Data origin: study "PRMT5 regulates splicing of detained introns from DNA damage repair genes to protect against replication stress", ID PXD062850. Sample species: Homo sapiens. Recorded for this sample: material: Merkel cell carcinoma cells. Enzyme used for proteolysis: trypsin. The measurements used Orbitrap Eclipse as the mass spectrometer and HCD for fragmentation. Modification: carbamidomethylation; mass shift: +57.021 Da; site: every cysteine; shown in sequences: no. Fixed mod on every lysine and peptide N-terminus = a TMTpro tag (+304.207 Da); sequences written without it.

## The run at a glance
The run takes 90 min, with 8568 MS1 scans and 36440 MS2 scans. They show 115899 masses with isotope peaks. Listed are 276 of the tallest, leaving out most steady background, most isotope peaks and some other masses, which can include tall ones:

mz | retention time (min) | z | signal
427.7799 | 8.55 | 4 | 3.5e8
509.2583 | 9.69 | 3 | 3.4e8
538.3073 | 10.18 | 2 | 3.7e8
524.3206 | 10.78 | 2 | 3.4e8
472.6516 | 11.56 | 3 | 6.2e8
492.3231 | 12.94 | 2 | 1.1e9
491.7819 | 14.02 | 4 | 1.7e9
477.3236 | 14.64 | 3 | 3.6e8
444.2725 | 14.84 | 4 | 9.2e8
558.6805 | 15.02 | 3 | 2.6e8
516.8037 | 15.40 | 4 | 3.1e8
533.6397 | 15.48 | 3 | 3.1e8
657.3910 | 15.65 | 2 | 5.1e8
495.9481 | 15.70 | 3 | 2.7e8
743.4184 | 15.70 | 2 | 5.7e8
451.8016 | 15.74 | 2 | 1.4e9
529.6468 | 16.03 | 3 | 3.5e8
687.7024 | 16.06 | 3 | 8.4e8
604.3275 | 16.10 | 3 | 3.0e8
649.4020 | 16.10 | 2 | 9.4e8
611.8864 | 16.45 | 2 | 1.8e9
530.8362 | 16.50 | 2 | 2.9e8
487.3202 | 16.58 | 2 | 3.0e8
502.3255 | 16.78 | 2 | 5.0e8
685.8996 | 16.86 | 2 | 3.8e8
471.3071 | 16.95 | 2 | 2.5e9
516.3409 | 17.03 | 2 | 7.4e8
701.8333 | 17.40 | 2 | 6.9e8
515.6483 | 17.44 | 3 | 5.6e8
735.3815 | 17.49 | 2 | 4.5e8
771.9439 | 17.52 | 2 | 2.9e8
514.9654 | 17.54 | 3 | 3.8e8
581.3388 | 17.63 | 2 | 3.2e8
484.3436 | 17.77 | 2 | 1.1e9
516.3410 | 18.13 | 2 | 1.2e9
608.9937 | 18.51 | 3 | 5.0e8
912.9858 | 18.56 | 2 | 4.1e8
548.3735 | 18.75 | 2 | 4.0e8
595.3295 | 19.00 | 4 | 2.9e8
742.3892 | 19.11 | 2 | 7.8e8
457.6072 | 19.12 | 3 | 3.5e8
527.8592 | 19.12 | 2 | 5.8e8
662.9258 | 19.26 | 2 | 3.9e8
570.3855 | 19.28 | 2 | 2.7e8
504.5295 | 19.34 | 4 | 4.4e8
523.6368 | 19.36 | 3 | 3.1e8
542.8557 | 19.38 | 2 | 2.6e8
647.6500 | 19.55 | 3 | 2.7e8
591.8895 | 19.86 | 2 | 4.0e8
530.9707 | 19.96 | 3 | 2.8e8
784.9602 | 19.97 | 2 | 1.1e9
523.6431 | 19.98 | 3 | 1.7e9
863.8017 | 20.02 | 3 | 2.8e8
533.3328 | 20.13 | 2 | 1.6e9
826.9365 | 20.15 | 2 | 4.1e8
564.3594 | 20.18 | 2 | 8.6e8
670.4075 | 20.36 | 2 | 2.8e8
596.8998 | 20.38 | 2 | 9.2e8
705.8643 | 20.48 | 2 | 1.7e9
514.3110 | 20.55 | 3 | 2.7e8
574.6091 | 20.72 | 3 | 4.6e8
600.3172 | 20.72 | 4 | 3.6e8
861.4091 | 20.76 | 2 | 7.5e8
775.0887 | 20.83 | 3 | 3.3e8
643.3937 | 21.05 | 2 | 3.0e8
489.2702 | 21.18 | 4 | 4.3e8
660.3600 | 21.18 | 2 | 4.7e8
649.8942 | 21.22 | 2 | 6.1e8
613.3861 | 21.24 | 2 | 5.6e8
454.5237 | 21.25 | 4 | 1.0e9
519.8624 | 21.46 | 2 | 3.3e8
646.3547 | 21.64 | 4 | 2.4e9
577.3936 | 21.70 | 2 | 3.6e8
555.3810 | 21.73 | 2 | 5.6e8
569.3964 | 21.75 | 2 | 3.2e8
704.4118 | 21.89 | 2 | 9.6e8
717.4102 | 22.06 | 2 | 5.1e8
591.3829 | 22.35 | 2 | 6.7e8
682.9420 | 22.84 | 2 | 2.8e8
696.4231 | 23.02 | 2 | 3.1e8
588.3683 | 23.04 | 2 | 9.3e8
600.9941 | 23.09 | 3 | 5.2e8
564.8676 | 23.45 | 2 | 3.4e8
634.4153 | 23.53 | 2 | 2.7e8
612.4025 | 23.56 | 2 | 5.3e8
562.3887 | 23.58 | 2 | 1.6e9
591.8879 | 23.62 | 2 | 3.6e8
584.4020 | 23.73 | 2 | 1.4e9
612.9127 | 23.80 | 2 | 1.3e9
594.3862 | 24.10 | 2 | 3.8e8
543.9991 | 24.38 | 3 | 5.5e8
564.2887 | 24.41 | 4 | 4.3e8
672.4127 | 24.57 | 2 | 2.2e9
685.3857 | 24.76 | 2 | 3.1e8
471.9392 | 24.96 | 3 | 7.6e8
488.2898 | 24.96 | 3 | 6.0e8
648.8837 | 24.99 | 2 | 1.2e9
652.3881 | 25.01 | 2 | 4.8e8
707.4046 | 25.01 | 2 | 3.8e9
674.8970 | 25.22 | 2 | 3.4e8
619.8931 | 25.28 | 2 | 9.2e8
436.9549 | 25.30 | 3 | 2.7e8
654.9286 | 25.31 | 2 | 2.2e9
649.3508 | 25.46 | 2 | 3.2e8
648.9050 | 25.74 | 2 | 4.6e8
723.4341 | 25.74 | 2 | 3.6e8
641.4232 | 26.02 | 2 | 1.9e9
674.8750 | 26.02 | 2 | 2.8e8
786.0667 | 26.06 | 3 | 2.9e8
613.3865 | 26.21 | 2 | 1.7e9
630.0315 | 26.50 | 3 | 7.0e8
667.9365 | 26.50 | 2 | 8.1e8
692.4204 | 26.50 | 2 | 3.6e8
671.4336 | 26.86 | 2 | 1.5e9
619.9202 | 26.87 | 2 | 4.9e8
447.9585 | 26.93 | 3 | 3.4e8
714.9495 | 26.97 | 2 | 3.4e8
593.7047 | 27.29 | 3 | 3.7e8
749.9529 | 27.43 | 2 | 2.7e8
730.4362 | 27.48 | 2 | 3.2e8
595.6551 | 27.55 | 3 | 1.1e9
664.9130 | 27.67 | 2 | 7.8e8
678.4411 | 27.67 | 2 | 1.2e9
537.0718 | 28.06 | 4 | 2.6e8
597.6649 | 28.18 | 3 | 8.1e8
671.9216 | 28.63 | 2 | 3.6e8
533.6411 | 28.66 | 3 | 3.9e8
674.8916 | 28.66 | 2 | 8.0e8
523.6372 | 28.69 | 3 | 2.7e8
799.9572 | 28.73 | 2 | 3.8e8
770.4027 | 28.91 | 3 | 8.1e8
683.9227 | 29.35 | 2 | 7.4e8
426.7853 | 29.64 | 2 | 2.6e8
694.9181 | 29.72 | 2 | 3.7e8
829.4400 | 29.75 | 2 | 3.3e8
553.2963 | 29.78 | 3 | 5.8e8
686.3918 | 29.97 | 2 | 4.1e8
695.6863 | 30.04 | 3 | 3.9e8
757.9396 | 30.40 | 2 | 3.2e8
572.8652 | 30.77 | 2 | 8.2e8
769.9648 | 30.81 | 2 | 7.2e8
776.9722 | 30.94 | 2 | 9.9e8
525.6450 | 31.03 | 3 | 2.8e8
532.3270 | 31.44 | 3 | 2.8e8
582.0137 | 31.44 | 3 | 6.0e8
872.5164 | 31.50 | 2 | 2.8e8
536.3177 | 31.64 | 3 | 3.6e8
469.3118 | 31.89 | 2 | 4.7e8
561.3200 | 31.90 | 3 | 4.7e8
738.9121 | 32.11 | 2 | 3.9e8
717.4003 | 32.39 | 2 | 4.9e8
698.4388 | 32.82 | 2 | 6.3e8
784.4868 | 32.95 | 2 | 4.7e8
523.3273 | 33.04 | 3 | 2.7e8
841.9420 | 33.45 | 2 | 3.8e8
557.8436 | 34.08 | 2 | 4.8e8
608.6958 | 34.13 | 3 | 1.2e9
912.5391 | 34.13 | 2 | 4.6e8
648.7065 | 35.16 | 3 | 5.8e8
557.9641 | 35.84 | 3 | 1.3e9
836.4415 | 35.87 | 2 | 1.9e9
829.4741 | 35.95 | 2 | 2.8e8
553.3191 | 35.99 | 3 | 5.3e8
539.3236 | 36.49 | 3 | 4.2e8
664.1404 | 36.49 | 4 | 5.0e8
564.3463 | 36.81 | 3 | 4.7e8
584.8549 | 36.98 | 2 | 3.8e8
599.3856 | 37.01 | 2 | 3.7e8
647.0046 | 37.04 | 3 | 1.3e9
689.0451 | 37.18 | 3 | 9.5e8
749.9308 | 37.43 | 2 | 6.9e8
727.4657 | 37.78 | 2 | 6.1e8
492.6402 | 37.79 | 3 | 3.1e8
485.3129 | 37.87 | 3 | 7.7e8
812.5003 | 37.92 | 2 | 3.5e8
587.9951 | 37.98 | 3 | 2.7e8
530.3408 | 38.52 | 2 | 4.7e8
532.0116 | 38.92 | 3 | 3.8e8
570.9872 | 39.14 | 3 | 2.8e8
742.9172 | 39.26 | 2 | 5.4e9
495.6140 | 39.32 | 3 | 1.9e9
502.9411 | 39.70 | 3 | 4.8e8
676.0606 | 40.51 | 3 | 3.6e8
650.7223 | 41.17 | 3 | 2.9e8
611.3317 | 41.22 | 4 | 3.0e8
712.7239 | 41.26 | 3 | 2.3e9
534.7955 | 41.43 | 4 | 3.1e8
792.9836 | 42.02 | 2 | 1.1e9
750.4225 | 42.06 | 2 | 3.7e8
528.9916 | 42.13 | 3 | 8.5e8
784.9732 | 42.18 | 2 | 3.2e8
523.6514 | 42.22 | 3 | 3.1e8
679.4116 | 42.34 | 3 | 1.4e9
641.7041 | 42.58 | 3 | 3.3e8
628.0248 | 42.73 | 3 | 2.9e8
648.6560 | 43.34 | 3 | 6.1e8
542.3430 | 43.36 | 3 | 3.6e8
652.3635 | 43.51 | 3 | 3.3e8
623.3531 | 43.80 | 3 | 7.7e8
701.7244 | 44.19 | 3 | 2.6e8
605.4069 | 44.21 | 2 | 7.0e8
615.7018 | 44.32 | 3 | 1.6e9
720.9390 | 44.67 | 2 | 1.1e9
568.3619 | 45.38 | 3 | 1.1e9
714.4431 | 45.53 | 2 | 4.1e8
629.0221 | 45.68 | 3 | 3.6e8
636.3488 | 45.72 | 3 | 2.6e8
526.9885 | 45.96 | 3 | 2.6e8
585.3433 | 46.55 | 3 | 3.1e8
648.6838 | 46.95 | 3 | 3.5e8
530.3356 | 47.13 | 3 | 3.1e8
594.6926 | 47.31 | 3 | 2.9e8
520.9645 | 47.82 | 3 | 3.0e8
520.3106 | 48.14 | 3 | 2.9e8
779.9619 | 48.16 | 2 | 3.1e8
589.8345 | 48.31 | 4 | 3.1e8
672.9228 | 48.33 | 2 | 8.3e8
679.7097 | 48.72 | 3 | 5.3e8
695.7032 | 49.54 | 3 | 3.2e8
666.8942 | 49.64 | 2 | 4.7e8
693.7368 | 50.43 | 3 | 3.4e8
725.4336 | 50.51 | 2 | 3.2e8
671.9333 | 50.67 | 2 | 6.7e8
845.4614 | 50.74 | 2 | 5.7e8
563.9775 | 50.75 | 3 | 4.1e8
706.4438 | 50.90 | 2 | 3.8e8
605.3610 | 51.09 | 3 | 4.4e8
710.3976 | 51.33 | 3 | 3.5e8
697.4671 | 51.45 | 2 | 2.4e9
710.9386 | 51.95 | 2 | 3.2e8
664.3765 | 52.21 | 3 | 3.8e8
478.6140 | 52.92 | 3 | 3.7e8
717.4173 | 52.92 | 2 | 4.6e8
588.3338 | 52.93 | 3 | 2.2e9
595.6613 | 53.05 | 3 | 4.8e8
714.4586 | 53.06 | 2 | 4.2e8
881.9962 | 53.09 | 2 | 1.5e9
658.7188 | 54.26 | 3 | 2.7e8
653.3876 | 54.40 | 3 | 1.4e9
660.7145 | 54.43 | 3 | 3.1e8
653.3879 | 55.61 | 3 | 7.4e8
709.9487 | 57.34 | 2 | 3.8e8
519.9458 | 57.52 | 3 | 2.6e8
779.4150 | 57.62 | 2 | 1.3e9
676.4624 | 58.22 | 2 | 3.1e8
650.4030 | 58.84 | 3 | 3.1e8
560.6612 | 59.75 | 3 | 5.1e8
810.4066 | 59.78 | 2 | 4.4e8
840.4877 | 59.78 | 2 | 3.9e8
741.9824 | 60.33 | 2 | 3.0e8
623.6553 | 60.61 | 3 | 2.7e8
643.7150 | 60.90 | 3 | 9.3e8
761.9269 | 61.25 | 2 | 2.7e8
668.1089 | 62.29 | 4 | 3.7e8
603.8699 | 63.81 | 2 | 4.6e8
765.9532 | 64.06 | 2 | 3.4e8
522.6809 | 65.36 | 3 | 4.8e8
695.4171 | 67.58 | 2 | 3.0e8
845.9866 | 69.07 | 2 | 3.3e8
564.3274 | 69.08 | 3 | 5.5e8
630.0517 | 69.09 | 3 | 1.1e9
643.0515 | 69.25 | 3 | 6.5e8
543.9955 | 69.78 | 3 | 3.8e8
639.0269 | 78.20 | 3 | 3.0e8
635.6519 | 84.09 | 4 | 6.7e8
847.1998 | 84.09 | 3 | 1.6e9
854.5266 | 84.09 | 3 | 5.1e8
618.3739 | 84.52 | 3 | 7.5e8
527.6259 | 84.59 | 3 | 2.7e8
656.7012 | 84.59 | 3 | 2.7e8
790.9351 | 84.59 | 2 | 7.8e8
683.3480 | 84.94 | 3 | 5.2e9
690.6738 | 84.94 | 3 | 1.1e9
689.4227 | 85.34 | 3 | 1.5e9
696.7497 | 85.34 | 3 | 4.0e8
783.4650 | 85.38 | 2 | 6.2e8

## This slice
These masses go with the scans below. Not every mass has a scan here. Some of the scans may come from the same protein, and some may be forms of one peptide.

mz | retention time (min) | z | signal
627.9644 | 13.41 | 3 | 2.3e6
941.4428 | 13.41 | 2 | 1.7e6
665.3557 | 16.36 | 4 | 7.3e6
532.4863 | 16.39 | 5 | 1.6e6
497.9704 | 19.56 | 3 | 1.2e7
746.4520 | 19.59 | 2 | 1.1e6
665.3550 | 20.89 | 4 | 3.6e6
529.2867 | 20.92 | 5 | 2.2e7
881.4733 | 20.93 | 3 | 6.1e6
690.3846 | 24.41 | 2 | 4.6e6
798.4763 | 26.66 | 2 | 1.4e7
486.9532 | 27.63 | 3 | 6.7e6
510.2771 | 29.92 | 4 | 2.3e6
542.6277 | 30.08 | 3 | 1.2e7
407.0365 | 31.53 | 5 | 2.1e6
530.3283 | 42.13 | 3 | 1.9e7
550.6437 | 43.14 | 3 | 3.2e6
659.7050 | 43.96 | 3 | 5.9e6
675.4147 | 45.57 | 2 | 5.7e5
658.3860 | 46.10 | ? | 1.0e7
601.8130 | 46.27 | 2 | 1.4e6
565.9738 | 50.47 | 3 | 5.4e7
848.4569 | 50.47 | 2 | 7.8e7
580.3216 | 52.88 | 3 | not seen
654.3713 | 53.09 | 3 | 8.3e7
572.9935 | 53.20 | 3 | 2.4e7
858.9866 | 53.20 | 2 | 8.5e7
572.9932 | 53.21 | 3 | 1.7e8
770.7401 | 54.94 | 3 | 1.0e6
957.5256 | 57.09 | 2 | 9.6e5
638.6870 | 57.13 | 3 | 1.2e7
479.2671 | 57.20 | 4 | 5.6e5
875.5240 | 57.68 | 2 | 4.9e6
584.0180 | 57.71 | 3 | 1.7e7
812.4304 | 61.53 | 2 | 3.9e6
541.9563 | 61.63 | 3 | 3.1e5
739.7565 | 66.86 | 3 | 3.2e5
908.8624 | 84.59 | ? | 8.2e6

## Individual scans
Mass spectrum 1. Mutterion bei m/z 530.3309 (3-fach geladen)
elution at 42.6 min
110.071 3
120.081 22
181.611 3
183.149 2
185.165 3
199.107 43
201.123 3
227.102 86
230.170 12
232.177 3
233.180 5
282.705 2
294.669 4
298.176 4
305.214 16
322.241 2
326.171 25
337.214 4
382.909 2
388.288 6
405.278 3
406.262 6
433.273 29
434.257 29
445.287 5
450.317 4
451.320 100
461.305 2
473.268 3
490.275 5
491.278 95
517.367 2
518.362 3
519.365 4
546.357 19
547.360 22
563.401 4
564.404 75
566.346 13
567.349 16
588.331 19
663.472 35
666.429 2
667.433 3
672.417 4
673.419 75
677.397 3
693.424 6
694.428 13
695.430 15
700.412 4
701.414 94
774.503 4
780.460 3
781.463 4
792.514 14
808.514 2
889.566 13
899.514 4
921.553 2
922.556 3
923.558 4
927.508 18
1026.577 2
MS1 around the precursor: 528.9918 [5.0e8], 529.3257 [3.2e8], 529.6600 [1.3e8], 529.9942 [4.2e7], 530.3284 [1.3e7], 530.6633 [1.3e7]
Candidate: QLFSFPIK via the M+1 peak (confident, 99%)
From: CCR4-NOT transcription complex subunit 1 (CNOT1, A5YKK6)
Matched peaks: [(120.081, "imm. F"), (282.705, "y2²⁺"), (305.214, "intact tag"), (405.278, "a1"), (433.273, "b1"), (451.320, "y1"), (518.362, "a2"), (519.365, "a2 iso1"), (546.357, "b2"), (547.360, "b2 iso1"), (564.404, "y2"), (693.424, "b3"), (694.428, "b3 iso1"), (780.460, "b4"), (781.463, "b4 iso1")]

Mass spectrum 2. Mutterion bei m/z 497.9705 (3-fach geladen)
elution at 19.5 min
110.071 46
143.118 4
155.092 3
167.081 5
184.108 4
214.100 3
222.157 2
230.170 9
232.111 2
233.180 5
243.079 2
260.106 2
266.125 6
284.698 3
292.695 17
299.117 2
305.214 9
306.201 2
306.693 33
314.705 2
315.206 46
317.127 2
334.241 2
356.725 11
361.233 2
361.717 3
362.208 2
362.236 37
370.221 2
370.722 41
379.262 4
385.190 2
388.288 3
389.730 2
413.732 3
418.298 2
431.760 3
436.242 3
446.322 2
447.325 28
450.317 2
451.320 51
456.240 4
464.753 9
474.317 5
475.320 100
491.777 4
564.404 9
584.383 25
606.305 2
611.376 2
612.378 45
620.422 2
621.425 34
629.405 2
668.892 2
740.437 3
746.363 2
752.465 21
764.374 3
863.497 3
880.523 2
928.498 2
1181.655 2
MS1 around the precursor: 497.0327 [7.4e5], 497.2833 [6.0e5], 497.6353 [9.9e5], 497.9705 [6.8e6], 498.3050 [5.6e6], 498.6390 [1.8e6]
Candidate: GLHQMGIK (confident, 99%)
From: Filamin-C (FLNC, Q14315)
Matched peaks: [(110.071, "imm. H"), (232.111, "internal QM-CO"), (260.106, "internal QM"), (266.125, "internal HQ"), (305.214, "intact tag"), (306.693, "b3²⁺"), (317.127, "internal QMG"), (334.241, "a1"), (361.717, "b4-H2O²⁺"), (362.208, "b4-NH3²⁺"), (362.236, "b1"), (370.722, "b4²⁺"), (436.242, "b5²⁺"), (447.325, "a2"), (451.320, "y1"), (456.240, "b6-NH3²⁺"), (464.753, "b6²⁺"), (475.320, "b2"), (564.404, "y2"), (584.383, "a3"), (612.378, "b3"), (621.425, "y3"), (740.437, "b4"), (752.465, "y4"), (863.497, "y5-NH3"), (880.523, "y5"), (928.498, "b6")]

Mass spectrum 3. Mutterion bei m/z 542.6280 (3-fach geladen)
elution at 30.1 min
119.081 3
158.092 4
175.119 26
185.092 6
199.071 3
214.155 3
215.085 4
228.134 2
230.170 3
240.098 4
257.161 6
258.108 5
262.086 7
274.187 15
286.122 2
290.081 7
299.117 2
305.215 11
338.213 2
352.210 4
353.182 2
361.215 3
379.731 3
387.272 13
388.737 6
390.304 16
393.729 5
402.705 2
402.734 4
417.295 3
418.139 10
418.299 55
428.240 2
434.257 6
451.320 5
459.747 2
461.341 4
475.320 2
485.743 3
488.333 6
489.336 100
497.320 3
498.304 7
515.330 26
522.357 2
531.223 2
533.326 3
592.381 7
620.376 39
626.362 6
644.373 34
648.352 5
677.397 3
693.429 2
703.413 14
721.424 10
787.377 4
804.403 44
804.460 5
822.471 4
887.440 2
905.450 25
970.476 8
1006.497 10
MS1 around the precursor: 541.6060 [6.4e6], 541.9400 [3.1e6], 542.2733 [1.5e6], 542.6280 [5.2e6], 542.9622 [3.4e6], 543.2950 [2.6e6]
Candidate: IAMTTCEQIVR (confident, 99%)
From: CCR4-NOT transcription complex subunit 1 (CNOT1, A5YKK6)
Matched peaks: [(158.092, "y1-NH3"), (175.119, "y1"), (240.098, "internal EQ-H2O"), (257.161, "y2-NH3"), (258.108, "internal EQ"), (262.086, "internal TC"), (274.187, "y2"), (290.081, "internal CE"), (305.215, "intact tag"), (387.272, "y3"), (390.304, "a1"), (402.705, "y6²⁺"), (418.139, "internal CEQ"), (418.299, "b1"), (461.341, "a2"), (489.336, "b2"), (497.320, "y4-H2O"), (498.304, "y4-NH3"), (515.330, "y4"), (531.223, "internal CEQI"), (592.381, "a3"), (620.376, "b3"), (626.362, "y5-H2O"), (644.373, "y5"), (693.429, "a4"), (703.413, "b4-H2O"), (721.424, "b4"), (787.377, "y6-NH3"), (804.403, "y6"), (804.460, "b5-H2O"), (822.471, "b5"), (887.440, "y7-H2O"), (905.450, "y7"), (1006.497, "y8")]

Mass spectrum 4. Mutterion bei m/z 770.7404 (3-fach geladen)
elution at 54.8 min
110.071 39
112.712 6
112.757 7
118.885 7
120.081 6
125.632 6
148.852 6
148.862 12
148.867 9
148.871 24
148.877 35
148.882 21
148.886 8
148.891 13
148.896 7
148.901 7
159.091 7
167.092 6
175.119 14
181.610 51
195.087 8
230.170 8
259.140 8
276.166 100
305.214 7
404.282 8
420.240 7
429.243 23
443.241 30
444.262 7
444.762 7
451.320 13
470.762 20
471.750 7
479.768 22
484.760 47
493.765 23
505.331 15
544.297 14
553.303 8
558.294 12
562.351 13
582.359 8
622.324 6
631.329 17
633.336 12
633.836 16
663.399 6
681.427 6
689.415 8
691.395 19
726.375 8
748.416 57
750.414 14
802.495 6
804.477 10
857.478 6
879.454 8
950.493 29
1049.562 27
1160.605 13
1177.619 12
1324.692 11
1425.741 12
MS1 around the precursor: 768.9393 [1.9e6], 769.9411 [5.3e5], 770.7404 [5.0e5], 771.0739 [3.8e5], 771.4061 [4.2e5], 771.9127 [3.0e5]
Candidate: GLSEGHTFQVAEFIVDTR (confident, 99%)
From: Filamin-C (FLNC, Q14315)
Matched peaks: [(110.071, "imm. H"), (120.081, "imm. F"), (167.092, "internal GH-CO"), (175.119, "y1"), (195.087, "internal GH"), (259.140, "y2-NH3"), (276.166, "y2"), (305.214, "intact tag"), (443.241, "b6²⁺"), (484.760, "b7-H2O²⁺"), (493.765, "b7²⁺"), (558.294, "b8-H2O²⁺"), (562.351, "b3"), (622.324, "b9-H2O²⁺"), (631.329, "b9²⁺"), (663.399, "a4"), (691.395, "b4"), (748.416, "b5"), (750.414, "y6"), (879.454, "y7"), (950.493, "y8"), (1049.562, "y9"), (1177.619, "y10"), (1324.692, "y11"), (1425.741, "y12")]

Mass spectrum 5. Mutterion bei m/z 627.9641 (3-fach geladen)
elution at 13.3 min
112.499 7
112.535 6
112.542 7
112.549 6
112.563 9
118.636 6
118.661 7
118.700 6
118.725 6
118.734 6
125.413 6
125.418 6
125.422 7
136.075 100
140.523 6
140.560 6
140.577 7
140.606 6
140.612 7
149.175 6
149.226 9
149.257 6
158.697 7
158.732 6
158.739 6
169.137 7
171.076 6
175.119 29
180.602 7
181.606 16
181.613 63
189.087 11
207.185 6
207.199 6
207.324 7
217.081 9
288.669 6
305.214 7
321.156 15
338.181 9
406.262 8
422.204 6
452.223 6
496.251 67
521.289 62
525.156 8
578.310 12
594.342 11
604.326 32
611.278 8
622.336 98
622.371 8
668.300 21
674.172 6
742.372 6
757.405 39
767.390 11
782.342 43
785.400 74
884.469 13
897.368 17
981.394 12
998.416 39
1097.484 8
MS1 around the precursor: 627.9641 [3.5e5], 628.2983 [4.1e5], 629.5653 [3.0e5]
Candidate: TDTYVTDNGDGTYR (confident, 99%)
From: Filamin-C (FLNC, Q14315)
Matched peaks: [(136.075, "imm. Y"), (175.119, "y1"), (189.087, "internal DT-CO"), (217.081, "internal DT"), (305.214, "intact tag"), (321.156, "y2-NH3"), (338.181, "y2"), (406.262, "b1"), (422.204, "y3-NH3"), (496.251, "y4"), (521.289, "b2"), (594.342, "a3"), (604.326, "b3-H2O"), (611.278, "y5"), (622.336, "b3"), (668.300, "y6"), (757.405, "a4"), (767.390, "b4-H2O"), (782.342, "y7"), (785.400, "b4"), (884.469, "b5"), (897.368, "y8"), (981.394, "y9-NH3"), (998.416, "y9"), (1097.484, "y10")]

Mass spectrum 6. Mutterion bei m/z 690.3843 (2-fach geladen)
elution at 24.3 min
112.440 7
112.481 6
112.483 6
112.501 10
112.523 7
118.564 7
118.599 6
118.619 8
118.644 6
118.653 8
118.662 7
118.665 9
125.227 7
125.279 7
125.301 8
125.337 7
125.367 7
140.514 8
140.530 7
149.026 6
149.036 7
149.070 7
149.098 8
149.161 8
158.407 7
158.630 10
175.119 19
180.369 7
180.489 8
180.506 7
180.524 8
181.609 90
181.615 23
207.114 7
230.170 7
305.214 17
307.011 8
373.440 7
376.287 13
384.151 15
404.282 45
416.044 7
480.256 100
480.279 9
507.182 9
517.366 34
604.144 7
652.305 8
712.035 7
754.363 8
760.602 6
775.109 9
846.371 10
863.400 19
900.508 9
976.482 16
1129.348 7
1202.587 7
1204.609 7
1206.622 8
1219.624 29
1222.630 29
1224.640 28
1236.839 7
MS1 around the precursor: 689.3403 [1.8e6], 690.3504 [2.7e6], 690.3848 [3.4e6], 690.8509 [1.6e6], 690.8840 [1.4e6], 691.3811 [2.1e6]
Candidate: VIPNGDGTFR (confident, 98%)
From: Filamin-C (FLNC, Q14315)
Matched peaks: [(175.119, "y1"), (305.214, "intact tag"), (376.287, "a1"), (384.151, "internal PNGD"), (404.282, "b1"), (480.256, "y4"), (517.366, "b2"), (652.305, "y6"), (846.371, "y8-NH3"), (863.400, "y8"), (900.508, "b6"), (976.482, "y9")]

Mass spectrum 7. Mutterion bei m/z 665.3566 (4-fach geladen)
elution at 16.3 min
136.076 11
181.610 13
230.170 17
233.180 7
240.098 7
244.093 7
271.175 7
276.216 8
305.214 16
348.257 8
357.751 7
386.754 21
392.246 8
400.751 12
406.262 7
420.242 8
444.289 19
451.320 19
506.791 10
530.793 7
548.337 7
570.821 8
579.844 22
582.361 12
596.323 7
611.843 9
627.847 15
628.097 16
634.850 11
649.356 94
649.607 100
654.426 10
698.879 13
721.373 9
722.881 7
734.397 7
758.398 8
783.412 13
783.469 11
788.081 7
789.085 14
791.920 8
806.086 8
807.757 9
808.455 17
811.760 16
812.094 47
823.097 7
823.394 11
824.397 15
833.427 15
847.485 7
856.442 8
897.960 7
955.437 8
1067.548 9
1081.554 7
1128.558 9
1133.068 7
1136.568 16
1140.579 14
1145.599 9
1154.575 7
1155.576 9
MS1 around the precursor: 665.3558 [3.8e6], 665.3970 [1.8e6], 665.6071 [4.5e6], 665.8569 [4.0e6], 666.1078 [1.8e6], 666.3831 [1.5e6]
Candidate: RPLEM(ox)EQQQAYRPEMK (probable, 85%); RPLEMEQQQAYRPEM(ox)K (unlikely, 5%)
The doubt is over which residue is modified.
From: Heterogeneous nuclear ribonucleoprotein U-like protein 1 (HNRNPUL1, Q9BUJ2)
Matched peaks (top candidate): [(136.076, "imm. Y"), (271.175, "b2-NH3²⁺"), (305.214, "intact tag"), (400.751, "b4²⁺"), (451.320, "y1"), (582.361, "y2"), (649.356, "p-CH4SO⁴⁺"), (649.607, "p-CH4SO⁴⁺ iso1"), (654.426, "b3-NH3"), (783.412, "y10-NH3²⁺"), (783.469, "b4-NH3"), (791.920, "y10²⁺"), (808.455, "y4"), (856.442, "y11²⁺")]

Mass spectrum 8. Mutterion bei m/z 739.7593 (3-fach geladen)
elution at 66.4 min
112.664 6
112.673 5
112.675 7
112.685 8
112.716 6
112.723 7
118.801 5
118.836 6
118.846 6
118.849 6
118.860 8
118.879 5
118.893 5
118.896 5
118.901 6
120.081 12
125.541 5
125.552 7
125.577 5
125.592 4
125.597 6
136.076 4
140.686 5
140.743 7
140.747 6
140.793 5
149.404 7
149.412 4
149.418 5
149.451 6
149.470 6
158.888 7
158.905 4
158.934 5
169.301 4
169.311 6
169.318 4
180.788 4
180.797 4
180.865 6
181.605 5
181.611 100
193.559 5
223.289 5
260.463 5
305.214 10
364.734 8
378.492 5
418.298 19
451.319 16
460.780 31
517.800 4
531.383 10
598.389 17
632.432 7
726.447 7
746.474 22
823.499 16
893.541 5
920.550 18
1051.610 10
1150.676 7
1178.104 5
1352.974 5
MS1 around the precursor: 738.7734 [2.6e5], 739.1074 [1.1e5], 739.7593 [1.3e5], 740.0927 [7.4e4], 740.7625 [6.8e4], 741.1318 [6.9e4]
Candidate: ILTNFTGVM(ox)PPQFK (confident, 99%)
From: CCR4-NOT transcription complex subunit 1 (CNOT1, A5YKK6)
Matched peaks: [(120.081, "imm. F"), (305.214, "intact tag"), (418.298, "b1"), (451.319, "y1"), (460.780, "y5²⁺"), (531.383, "b2"), (598.389, "y2"), (632.432, "b3"), (726.447, "y3"), (746.474, "b4"), (823.499, "y4"), (893.541, "b5"), (920.550, "y5"), (1051.610, "b7"), (1150.676, "b8")]

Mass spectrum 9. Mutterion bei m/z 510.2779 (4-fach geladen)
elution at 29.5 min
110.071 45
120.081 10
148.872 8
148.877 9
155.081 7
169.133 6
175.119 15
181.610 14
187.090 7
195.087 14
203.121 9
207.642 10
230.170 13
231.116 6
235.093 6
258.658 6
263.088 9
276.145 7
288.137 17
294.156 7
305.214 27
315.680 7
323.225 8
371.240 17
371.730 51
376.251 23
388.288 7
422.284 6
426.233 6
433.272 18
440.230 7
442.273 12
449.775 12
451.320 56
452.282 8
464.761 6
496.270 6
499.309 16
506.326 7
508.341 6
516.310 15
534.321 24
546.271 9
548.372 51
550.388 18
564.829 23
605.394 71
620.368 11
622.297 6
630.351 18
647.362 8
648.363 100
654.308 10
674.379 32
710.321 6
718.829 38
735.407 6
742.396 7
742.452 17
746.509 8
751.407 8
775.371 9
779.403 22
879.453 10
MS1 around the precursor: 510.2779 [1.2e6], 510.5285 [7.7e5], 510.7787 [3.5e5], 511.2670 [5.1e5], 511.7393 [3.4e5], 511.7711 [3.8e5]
Candidate: AGTNMMMVGVHGPK (confident, 99%)
From: Filamin-C (FLNC, Q14315)
Matched peaks: [(110.071, "imm. H"), (155.081, "internal GP"), (195.087, "internal HG"), (203.121, "internal MV-CO"), (231.116, "internal MV"), (235.093, "internal MM-CO"), (263.088, "internal MM"), (288.137, "internal MVG"), (294.156, "internal GVH"), (305.214, "intact tag"), (371.730, "y4²⁺"), (376.251, "b1"), (433.272, "b2"), (449.775, "y6²⁺"), (451.320, "y1"), (499.309, "y7²⁺"), (506.326, "a3"), (516.310, "b3-H2O"), (534.321, "b3"), (548.372, "y2"), (564.829, "y8²⁺"), (605.394, "y3"), (620.368, "a4"), (630.351, "y9²⁺"), (648.363, "b4"), (742.452, "y4"), (751.407, "a5"), (779.403, "b5")]

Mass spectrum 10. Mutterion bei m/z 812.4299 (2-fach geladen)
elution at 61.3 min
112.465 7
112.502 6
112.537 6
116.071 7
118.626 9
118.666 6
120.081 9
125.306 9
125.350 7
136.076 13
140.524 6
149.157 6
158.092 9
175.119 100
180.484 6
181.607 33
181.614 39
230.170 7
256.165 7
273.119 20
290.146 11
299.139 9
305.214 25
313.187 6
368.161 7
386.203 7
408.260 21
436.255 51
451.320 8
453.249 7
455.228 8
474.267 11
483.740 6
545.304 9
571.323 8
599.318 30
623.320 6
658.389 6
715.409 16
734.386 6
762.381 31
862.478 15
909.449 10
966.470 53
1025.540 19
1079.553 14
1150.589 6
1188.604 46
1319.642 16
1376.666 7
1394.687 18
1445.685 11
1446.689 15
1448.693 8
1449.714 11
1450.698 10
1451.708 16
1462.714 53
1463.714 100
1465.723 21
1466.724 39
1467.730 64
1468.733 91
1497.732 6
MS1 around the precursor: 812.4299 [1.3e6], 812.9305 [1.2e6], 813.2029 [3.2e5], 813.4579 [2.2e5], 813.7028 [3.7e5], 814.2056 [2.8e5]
Candidate: MYYFGIAALDR (confident, 99%)
From: CCR4-NOT transcription complex subunit 1 (CNOT1, A5YKK6)
Matched peaks: [(120.081, "imm. F"), (136.076, "imm. Y"), (158.092, "y1-NH3"), (175.119, "y1"), (256.165, "internal IAA"), (273.119, "y2-NH3"), (290.146, "y2"), (305.214, "intact tag"), (313.187, "internal GIAA"), (368.161, "internal YFG"), (386.203, "y3-NH3"), (408.260, "a1"), (436.255, "b1"), (474.267, "y4"), (545.304, "y5"), (571.323, "a2"), (599.318, "b2"), (658.389, "y6"), (715.409, "y7"), (734.386, "a3"), (762.381, "b3"), (862.478, "y8"), (909.449, "b4"), (966.470, "b5"), (1025.540, "y9"), (1079.553, "b6"), (1150.589, "b7"), (1188.604, "y10")]

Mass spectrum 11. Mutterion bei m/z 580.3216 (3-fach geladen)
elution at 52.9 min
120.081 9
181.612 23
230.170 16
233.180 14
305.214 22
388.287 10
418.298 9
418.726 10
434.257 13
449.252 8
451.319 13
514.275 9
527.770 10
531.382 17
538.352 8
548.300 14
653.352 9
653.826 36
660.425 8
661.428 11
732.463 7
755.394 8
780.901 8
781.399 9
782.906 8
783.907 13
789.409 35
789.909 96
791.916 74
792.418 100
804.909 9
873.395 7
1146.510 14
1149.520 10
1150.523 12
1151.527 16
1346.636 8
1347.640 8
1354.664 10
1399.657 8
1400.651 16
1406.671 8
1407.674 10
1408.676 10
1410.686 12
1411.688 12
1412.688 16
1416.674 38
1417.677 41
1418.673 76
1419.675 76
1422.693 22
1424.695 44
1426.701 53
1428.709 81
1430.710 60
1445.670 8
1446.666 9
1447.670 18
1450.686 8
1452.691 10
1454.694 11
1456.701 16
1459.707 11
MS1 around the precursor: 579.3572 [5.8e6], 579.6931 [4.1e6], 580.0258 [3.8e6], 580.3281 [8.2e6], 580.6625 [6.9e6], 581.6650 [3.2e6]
Candidate: ENILEEFSK with a sodium ion in place of a proton (+21.982 Da); the site is not settled (possible, 40%)
From: Heterogeneous nuclear ribonucleoprotein R (HNRNPR, O43390), if the peptide is right
Matched peaks: [(120.081, "imm. F"), (305.214, "intact tag"), (418.726, "y4²⁺"), (434.257, "b1"), (451.319, "y1"), (538.352, "y2"), (548.300, "b2"), (653.352, "y8²⁺")]

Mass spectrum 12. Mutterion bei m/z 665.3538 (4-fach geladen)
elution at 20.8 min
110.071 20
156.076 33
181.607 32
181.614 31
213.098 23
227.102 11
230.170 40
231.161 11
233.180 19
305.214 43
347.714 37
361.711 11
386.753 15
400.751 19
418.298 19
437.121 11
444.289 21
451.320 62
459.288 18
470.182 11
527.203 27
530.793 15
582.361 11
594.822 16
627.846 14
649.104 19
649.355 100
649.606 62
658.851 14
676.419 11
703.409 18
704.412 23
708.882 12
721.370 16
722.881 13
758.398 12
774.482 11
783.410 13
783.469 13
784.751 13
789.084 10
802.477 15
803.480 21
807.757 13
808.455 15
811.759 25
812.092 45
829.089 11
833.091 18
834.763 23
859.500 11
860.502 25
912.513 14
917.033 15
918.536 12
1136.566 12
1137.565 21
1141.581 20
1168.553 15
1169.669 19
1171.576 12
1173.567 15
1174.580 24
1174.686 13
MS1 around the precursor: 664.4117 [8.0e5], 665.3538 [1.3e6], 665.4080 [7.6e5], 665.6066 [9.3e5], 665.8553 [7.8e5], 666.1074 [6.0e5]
Candidate: RPLEMEQQQAYRPEM(ox)K (probable, 90%)
From: Heterogeneous nuclear ribonucleoprotein U-like protein 1 (HNRNPUL1, Q9BUJ2)
Matched peaks: [(231.161, "b1²⁺"), (305.214, "intact tag"), (400.751, "b4²⁺"), (451.320, "y1"), (530.793, "b6²⁺"), (594.822, "b7²⁺"), (649.355, "p-CH4SO⁴⁺"), (649.606, "p-CH4SO⁴⁺ iso1"), (658.851, "b8²⁺"), (722.881, "b9²⁺"), (758.398, "b10²⁺"), (783.469, "b4-NH3")]

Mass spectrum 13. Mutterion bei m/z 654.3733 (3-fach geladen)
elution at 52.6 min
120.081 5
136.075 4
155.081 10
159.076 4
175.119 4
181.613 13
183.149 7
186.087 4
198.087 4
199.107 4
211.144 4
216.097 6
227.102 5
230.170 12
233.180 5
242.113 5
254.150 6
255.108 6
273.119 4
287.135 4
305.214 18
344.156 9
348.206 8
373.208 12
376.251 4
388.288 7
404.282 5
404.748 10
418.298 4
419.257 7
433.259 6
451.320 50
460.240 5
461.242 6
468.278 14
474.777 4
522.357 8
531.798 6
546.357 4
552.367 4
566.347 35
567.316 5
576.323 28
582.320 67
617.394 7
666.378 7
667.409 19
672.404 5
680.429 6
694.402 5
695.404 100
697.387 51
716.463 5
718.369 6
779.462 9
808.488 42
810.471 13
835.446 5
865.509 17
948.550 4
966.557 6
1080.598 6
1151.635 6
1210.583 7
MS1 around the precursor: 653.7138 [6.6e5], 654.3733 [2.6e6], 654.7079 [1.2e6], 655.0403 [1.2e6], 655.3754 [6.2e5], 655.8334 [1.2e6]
Candidate: YNILGTNAIMDK (confident, 99%)
From: Heterogeneous nuclear ribonucleoprotein U-like protein 1 (HNRNPUL1, Q9BUJ2)
Matched peaks: [(136.075, "imm. Y"), (159.076, "internal GT"), (186.087, "internal NA"), (198.087, "internal TN-H2O"), (216.097, "internal TN"), (255.108, "internal GTN-H2O"), (273.119, "internal GTN"), (287.135, "internal TNA"), (305.214, "intact tag"), (344.156, "internal GTNA"), (451.320, "y1"), (468.278, "b1"), (566.347, "y2"), (582.320, "b2"), (667.409, "a3"), (695.404, "b3"), (697.387, "y3"), (808.488, "b4"), (810.471, "y4"), (865.509, "b5"), (948.550, "b6-H2O"), (966.557, "b6"), (1080.598, "b7"), (1151.635, "b8")]

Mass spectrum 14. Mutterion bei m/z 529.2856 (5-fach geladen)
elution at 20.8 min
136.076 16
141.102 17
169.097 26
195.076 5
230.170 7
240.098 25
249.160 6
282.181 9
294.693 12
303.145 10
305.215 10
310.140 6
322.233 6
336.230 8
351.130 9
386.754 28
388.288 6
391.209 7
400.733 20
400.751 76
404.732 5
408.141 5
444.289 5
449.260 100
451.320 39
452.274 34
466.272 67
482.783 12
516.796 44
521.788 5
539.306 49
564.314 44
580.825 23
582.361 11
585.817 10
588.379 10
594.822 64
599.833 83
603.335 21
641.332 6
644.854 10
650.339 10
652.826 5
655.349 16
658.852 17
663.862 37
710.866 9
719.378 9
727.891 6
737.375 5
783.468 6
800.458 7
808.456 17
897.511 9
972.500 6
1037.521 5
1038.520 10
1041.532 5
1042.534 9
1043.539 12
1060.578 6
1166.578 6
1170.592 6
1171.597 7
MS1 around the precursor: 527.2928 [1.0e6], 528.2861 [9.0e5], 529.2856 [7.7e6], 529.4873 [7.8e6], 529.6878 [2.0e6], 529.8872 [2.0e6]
Relative to scan 12, the neutral mass is about 15.99 Da lighter. The peaks in common include scan 12's b4²⁺, b7²⁺, b8²⁺ and y1.
Candidate: RPLEMEQQQAYRPEMK (confident, 99%)
From: Heterogeneous nuclear ribonucleoprotein U-like protein 1 (HNRNPUL1, Q9BUJ2)
Matched peaks: [(136.076, "imm. Y"), (305.215, "intact tag"), (336.230, "b3²⁺"), (391.209, "internal AYR"), (400.751, "b4²⁺"), (404.732, "y4²⁺"), (451.320, "y1"), (466.272, "b5²⁺"), (482.783, "y5²⁺"), (521.788, "b6-H2O²⁺"), (564.314, "y6²⁺"), (582.361, "y2"), (585.817, "b7-H2O²⁺"), (594.822, "b7²⁺"), (599.833, "y7²⁺"), (650.339, "b8-NH3²⁺"), (655.349, "y8-NH3²⁺"), (658.852, "b8²⁺"), (663.862, "y8²⁺"), (719.378, "y9-NH3²⁺"), (727.891, "y9²⁺"), (783.468, "b4-NH3"), (808.456, "y4"), (1060.578, "b6")]

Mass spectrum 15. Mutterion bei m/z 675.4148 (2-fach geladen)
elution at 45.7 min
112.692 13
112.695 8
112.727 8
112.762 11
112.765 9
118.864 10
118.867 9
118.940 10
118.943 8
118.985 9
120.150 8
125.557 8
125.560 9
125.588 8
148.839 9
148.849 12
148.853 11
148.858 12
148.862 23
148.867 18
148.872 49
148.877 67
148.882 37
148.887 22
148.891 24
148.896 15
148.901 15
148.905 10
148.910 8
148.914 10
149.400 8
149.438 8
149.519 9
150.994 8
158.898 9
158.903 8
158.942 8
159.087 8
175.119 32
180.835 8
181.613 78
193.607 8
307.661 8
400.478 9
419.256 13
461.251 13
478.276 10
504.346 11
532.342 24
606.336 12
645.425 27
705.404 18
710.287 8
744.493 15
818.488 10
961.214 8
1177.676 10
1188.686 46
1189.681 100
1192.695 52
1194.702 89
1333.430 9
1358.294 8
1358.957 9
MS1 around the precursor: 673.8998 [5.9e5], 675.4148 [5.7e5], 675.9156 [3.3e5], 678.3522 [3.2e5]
Candidate: NIIVQFGVR (confident, 99%)
From: CCR4-NOT transcription complex subunit 1 (CNOT1, A5YKK6)
Matched peaks: [(175.119, "y1"), (419.256, "b1"), (461.251, "y4-NH3"), (478.276, "y4"), (504.346, "a2"), (532.342, "b2"), (606.336, "y5"), (645.425, "b3"), (705.404, "y6"), (744.493, "b4"), (818.488, "y7")]

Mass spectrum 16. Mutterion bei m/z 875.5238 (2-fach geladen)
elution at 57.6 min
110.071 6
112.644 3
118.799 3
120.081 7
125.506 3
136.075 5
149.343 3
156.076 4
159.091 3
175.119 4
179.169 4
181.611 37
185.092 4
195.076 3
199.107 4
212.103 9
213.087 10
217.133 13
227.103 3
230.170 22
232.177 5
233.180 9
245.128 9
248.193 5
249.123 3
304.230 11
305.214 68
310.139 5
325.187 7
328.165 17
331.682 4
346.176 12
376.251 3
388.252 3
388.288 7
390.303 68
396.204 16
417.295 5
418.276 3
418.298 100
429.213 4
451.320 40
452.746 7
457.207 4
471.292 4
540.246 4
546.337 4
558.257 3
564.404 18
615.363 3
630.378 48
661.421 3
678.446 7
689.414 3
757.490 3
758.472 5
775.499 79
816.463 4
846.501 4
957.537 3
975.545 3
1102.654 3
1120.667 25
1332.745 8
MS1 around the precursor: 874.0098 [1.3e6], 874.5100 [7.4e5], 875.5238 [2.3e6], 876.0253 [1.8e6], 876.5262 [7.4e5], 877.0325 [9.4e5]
Candidate: LPDPFTPNLK (confident, 99%)
From: CCR4-NOT transcription complex subunit 1 (CNOT1, A5YKK6)
Matched peaks: [(120.081, "imm. F"), (185.092, "internal PD-CO"), (199.107, "internal TP"), (212.103, "internal PN"), (213.087, "internal PD"), (217.133, "internal PF-CO"), (245.128, "internal PF"), (249.123, "internal FT"), (305.214, "intact tag"), (310.139, "internal PDP"), (325.187, "internal PNL"), (328.165, "internal PFT-H2O"), (346.176, "internal PFT"), (390.303, "a1"), (418.298, "b1"), (451.320, "y1"), (457.207, "internal PDPF"), (558.257, "internal PDPFT"), (564.404, "y2"), (630.378, "b3"), (661.421, "y3-NH3"), (678.446, "y3"), (757.490, "y4-H2O"), (758.472, "y4-NH3"), (775.499, "y4"), (957.537, "b6-H2O"), (975.545, "b6"), (1102.654, "y7-H2O"), (1120.667, "y7"), (1332.745, "y9")]

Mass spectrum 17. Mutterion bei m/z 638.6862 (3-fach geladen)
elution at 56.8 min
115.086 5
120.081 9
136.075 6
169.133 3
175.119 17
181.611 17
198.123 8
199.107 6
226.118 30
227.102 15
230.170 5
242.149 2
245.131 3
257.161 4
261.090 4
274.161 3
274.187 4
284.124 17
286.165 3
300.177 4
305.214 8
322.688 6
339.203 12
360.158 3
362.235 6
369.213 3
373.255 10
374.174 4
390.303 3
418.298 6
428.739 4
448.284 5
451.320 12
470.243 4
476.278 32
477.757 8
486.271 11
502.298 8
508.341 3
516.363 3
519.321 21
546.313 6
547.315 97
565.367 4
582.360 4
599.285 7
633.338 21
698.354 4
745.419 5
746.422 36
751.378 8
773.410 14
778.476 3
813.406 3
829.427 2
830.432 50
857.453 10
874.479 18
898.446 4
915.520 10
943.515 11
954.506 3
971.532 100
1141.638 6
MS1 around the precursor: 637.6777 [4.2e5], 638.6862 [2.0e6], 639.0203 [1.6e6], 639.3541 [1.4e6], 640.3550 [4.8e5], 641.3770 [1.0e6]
Candidate: GNAPEGLPQLMEVVR (confident, 99%)
From: CCR4-NOT transcription complex subunit 1 (CNOT1, A5YKK6)
Matched peaks: [(175.119, "y1"), (198.123, "internal PQ-CO"), (199.107, "internal PE-CO"), (226.118, "internal PQ"), (227.102, "internal PE"), (242.149, "internal QL"), (245.131, "internal LM"), (257.161, "y2-NH3"), (261.090, "internal ME"), (274.187, "y2"), (284.124, "internal PEG"), (305.214, "intact tag"), (339.203, "internal LPQ"), (360.158, "internal MEV"), (362.235, "b1"), (373.255, "y3"), (374.174, "internal LME"), (428.739, "y7-H2O²⁺"), (448.284, "a2"), (470.243, "internal PQLM"), (476.278, "b2"), (477.757, "y8-NH3²⁺"), (486.271, "y8²⁺"), (502.298, "y4"), (519.321, "a3"), (547.315, "b3"), (599.285, "internal PQLME"), (633.338, "y5"), (698.354, "internal PQLMEV"), (745.419, "a5"), (746.422, "y6"), (773.410, "b5"), (813.406, "b6-NH3"), (830.432, "b6"), (857.453, "y7-NH3"), (874.479, "y7"), (915.520, "a7"), (943.515, "b7"), (954.506, "y8-NH3"), (971.532, "y8"), (1141.638, "y10")]

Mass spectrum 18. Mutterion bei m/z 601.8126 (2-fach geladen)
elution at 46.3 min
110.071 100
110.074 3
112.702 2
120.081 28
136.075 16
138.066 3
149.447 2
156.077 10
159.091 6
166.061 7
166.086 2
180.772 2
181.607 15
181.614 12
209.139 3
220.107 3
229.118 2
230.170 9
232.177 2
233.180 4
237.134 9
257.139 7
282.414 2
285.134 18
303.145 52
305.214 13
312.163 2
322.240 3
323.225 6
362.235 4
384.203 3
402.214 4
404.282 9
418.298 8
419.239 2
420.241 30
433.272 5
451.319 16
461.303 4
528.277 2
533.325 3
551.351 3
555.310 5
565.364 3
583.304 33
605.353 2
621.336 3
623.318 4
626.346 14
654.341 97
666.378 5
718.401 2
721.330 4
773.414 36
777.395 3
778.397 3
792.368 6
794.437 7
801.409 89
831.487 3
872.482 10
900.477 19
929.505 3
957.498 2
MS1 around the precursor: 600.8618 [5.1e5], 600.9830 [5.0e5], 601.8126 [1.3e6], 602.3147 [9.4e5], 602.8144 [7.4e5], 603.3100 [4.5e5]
Candidate: DYAFVHF (confident, 98%)
From: Heterogeneous nuclear ribonucleoprotein R (HNRNPR, O43390) (or a close relative)
Matched peaks: [(110.071, "imm. H"), (120.081, "imm. F"), (136.075, "imm. Y"), (166.086, "y1"), (209.139, "internal VH-CO"), (237.134, "internal VH"), (285.134, "y2-H2O"), (303.145, "y2"), (305.214, "intact tag"), (384.203, "y3-H2O"), (402.214, "y3"), (420.241, "b1"), (555.310, "a2"), (583.304, "b2"), (626.346, "a3"), (654.341, "b3"), (773.414, "a4"), (801.409, "b4"), (872.482, "a5"), (900.477, "b5")]

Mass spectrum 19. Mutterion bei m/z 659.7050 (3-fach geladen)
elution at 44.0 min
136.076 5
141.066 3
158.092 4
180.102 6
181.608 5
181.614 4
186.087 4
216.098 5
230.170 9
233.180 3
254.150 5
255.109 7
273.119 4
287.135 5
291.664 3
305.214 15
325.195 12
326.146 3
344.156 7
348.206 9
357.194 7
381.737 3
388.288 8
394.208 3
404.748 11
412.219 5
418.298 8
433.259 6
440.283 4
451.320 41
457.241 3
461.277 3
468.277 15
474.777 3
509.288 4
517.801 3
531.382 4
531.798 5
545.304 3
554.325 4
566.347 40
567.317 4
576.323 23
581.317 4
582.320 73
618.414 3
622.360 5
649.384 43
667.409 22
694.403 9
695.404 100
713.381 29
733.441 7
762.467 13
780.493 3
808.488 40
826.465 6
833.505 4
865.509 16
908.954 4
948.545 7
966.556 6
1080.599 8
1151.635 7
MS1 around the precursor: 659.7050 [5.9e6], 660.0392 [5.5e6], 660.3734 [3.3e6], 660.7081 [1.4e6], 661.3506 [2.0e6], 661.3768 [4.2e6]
Against scan 13, this peptide measures about 16.00 Da heavier. Shared peaks include scan 13's b3, b4, b5, b6, b7, b8, y1 and y2. Shifted by that mass: that scan's y3 to 713.381, y4 to 826.465.
Candidate: YNILGTNAIM(ox)DK (confident, 99%)
From: Heterogeneous nuclear ribonucleoprotein U-like protein 1 (HNRNPUL1, Q9BUJ2)
Matched peaks: [(136.076, "imm. Y"), (158.092, "internal NA-CO"), (186.087, "internal NA"), (216.098, "internal TN"), (255.109, "internal GTN-H2O"), (273.119, "internal GTN"), (287.135, "internal TNA"), (305.214, "intact tag"), (325.195, "y3-CH4SO²⁺"), (344.156, "internal GTNA"), (357.194, "y3²⁺"), (440.283, "a1"), (451.320, "y1"), (468.277, "b1"), (554.325, "a2"), (566.347, "y2"), (582.320, "b2"), (649.384, "y3-CH4SO"), (667.409, "a3"), (695.404, "b3"), (713.381, "y3"), (762.467, "y4-CH4SO"), (780.493, "a4"), (808.488, "b4"), (826.465, "y4"), (833.505, "y5-CH4SO"), (865.509, "b5"), (948.545, "b6-H2O"), (966.556, "b6"), (1080.599, "b7"), (1151.635, "b8")]

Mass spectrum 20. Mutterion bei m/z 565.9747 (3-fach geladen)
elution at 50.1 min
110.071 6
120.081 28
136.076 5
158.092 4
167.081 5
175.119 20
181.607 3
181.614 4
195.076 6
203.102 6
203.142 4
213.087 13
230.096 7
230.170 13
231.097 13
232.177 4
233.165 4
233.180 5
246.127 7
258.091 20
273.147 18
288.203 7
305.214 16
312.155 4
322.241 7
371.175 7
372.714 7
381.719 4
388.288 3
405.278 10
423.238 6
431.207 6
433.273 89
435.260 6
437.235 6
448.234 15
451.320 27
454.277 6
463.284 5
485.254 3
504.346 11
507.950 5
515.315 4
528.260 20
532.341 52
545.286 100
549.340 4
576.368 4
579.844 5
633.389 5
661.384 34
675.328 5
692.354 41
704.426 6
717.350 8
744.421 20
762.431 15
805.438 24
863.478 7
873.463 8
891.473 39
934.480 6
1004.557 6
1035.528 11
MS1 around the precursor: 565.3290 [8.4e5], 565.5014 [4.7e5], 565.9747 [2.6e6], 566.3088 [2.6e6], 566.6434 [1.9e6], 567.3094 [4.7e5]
Candidate: QVETELFPCLR (confident, 99%)
From: Aflatoxin B1 aldehyde reductase member 2 (AKR7A2, O43488) (or a close relative)
Matched peaks: [(120.081, "imm. F"), (158.092, "y1-NH3"), (175.119, "y1"), (203.102, "internal ET-CO"), (213.087, "internal ET-H2O"), (230.096, "internal PC-CO"), (231.097, "internal ET"), (258.091, "internal PC"), (273.147, "y4²⁺"), (288.203, "y2"), (305.214, "intact tag"), (371.175, "internal PCL"), (405.278, "a1"), (431.207, "y3-NH3"), (433.273, "b1"), (448.234, "y3"), (504.346, "a2"), (515.315, "b2-NH3"), (528.260, "y4-NH3"), (532.341, "b2"), (545.286, "y4"), (633.389, "a3"), (661.384, "b3"), (675.328, "y5-NH3"), (692.354, "y5"), (744.421, "b4-H2O"), (762.431, "b4"), (805.438, "y6"), (863.478, "a5"), (873.463, "b5-H2O"), (891.473, "b5"), (934.480, "y7"), (1004.557, "b6"), (1035.528, "y8")]

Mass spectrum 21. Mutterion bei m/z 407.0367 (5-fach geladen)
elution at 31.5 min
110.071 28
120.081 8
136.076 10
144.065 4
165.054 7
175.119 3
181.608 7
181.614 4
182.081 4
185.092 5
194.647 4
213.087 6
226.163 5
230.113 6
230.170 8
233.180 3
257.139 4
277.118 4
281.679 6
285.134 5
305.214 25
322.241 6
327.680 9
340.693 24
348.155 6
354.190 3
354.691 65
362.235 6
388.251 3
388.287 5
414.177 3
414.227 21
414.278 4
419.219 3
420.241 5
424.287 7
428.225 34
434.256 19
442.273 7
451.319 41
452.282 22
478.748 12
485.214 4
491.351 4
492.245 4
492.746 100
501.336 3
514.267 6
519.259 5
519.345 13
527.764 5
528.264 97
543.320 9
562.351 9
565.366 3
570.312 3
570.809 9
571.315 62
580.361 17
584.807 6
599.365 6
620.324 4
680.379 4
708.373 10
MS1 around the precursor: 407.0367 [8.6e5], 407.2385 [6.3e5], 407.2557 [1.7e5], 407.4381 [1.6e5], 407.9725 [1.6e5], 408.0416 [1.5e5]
Candidate: EHHFEAIALVEK (confident, 99%)
From: Aflatoxin B1 aldehyde reductase member 2 (AKR7A2, O43488)
Matched peaks: [(110.071, "imm. H"), (120.081, "imm. F"), (226.163, "y1²⁺"), (257.139, "internal HF-CO"), (277.118, "internal FE"), (281.679, "y2-H2O²⁺"), (285.134, "internal HF"), (305.214, "intact tag"), (348.155, "internal FEA"), (354.691, "b3²⁺"), (388.251, "y4-NH3²⁺"), (414.177, "internal HFE"), (419.219, "b4-H2O²⁺"), (428.225, "b4²⁺"), (434.256, "b1"), (451.319, "y1"), (485.214, "internal HFEA"), (492.746, "b5²⁺"), (519.259, "b6-H2O²⁺"), (528.264, "b6²⁺"), (543.320, "a2"), (562.351, "y2-H2O"), (571.315, "b2"), (580.361, "y2"), (584.807, "b7²⁺"), (620.324, "b8²⁺"), (680.379, "a3"), (708.373, "b3")]

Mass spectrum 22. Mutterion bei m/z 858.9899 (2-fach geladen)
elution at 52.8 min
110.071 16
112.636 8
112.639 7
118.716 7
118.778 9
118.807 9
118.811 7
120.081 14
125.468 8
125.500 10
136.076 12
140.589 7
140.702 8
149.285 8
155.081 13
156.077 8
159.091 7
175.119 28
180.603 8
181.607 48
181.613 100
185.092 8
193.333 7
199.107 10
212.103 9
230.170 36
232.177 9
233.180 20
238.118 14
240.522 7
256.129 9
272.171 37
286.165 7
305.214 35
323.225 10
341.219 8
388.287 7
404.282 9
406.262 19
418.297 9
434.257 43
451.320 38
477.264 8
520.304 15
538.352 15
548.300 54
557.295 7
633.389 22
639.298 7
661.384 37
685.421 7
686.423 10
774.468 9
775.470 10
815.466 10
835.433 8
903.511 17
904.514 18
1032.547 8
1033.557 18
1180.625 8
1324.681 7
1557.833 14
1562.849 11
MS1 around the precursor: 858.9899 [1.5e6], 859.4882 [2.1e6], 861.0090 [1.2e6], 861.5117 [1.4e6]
Candidate: ENILEEFSK (confident, 99%)
From: Heterogeneous nuclear ribonucleoprotein R (HNRNPR, O43390)
Matched peaks: [(120.081, "imm. F"), (305.214, "intact tag"), (341.219, "internal NIL"), (406.262, "a1"), (434.257, "b1"), (451.320, "y1"), (520.304, "a2"), (538.352, "y2"), (548.300, "b2"), (633.389, "a3"), (661.384, "b3"), (685.421, "y3"), (774.468, "b4"), (903.511, "b5"), (904.514, "b5 iso1"), (1032.547, "b6")]

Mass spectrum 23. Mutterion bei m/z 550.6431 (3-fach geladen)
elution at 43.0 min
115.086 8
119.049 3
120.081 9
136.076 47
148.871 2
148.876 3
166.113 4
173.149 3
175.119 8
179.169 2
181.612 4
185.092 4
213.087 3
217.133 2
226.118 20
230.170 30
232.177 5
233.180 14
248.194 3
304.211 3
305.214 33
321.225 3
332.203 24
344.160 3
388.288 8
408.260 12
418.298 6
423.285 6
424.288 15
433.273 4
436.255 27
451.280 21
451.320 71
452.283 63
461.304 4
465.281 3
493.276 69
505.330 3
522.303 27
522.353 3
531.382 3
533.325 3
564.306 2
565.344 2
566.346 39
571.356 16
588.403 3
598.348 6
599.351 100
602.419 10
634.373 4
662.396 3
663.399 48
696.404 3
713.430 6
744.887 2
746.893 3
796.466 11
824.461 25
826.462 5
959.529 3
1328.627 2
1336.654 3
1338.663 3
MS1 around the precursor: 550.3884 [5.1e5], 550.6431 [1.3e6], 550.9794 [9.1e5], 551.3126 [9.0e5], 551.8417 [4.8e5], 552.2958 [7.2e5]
Candidate: FFPQYPDK (confident, 99%)
From: CCR4-NOT transcription complex subunit 1 (CNOT1, A5YKK6)
Matched peaks: [(120.081, "imm. F"), (136.076, "imm. Y"), (185.092, "internal PD-CO"), (213.087, "internal PD"), (226.118, "internal PQ"), (305.214, "intact tag"), (332.203, "y3²⁺"), (424.288, "a1"), (451.320, "y1"), (452.283, "b1"), (566.346, "y2"), (571.356, "a2"), (599.351, "b2"), (663.399, "y3"), (696.404, "b3"), (796.466, "a4"), (824.461, "b4"), (826.462, "y4")]

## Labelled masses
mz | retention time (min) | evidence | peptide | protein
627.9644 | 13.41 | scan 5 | TDTYVTDNGDGTYR | FLNC
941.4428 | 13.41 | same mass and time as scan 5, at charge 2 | TDTYVTDNGDGTYR | FLNC
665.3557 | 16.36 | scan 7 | RPLEM(ox)EQQQAYRPEMK (site uncertain) | HNRNPUL1
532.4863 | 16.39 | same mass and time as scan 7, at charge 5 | RPLEM(ox)EQQQAYRPEMK (site uncertain) | HNRNPUL1
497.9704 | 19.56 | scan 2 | GLHQMGIK | FLNC
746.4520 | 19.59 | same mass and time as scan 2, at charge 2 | GLHQMGIK | FLNC
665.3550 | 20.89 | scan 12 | RPLEMEQQQAYRPEM(ox)K | HNRNPUL1
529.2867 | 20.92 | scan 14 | RPLEMEQQQAYRPEMK | HNRNPUL1
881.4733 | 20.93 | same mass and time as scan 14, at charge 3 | RPLEMEQQQAYRPEMK | HNRNPUL1
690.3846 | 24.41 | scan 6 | VIPNGDGTFR | FLNC
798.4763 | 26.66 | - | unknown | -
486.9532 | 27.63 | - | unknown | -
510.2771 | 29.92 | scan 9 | AGTNMMMVGVHGPK | FLNC
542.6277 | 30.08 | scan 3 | IAMTTCEQIVR | CNOT1
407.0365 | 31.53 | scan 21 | EHHFEAIALVEK | AKR7A2
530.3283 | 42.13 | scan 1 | QLFSFPIK via the M+1 peak | CNOT1
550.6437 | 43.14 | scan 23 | FFPQYPDK | CNOT1
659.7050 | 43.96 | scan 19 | YNILGTNAIM(ox)DK | HNRNPUL1
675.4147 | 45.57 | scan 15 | NIIVQFGVR | CNOT1
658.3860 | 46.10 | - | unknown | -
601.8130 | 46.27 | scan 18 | DYAFVHF | HNRNPR (or a close relative)
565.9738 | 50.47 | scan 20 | QVETELFPCLR | AKR7A2 (or a close relative)
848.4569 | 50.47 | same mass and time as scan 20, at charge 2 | QVETELFPCLR | AKR7A2 (or a close relative)
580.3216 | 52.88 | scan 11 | ENILEEFSK with a sodium ion in place of a proton (+21.982 Da); the site is not settled (only a guess) | HNRNPR, if the peptide is right
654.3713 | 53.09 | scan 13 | YNILGTNAIMDK | HNRNPUL1
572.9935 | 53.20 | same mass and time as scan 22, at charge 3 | ENILEEFSK | HNRNPR
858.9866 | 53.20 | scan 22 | ENILEEFSK | HNRNPR
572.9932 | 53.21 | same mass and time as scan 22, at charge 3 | ENILEEFSK | HNRNPR
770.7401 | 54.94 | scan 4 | GLSEGHTFQVAEFIVDTR | FLNC
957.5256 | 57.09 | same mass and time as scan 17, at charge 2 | GNAPEGLPQLMEVVR | CNOT1
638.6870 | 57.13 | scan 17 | GNAPEGLPQLMEVVR | CNOT1
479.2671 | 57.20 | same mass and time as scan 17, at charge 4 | GNAPEGLPQLMEVVR | CNOT1
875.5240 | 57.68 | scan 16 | LPDPFTPNLK | CNOT1
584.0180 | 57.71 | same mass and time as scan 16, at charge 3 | LPDPFTPNLK | CNOT1
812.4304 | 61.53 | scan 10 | MYYFGIAALDR | CNOT1
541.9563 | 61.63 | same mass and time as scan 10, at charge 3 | MYYFGIAALDR | CNOT1
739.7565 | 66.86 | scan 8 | ILTNFTGVM(ox)PPQFK | CNOT1
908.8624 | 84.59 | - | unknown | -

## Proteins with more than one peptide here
- Scans 1, 3, 8, 10, 15, 16, 17 and 23: 8 peptides of CCR4-NOT transcription complex subunit 1 (CNOT1, A5YKK6). These scans cover residues 275-283, 471-478, 901-908, 950-960, 1415-1425, 1800-1814, 2142-2151 and 2164-2177 of its 2376 residues.
- Scans 2, 4, 5, 6 and 9: 5 peptides of Filamin-C (FLNC, Q14315). These scans cover residues 718-727, 1300-1313, 1832-1839, 2050-2067 and 2663-2676 of its 2725 residues.
- Scans 7, 12, 13, 14 and 19: 2 peptides of Heterogeneous nuclear ribonucleoprotein U-like protein 1 (HNRNPUL1, Q9BUJ2). These scans cover residues 127-142 and 450-461 of its 856 residues.
- Scans 18 and 22: 2 peptides of Heterogeneous nuclear ribonucleoprotein R (HNRNPR, O43390). These scans cover residues 260-268 and 375-381 of its 633 residues. 1 of the peptides could also come from a close relative. Scan 11 may belong here too.
- Scans 20 and 21: 2 peptides of Aflatoxin B1 aldehyde reductase member 2 (AKR7A2, O43488). These scans cover residues 206-216 and 267-278 of its 359 residues. 1 of the peptides could also come from a close relative.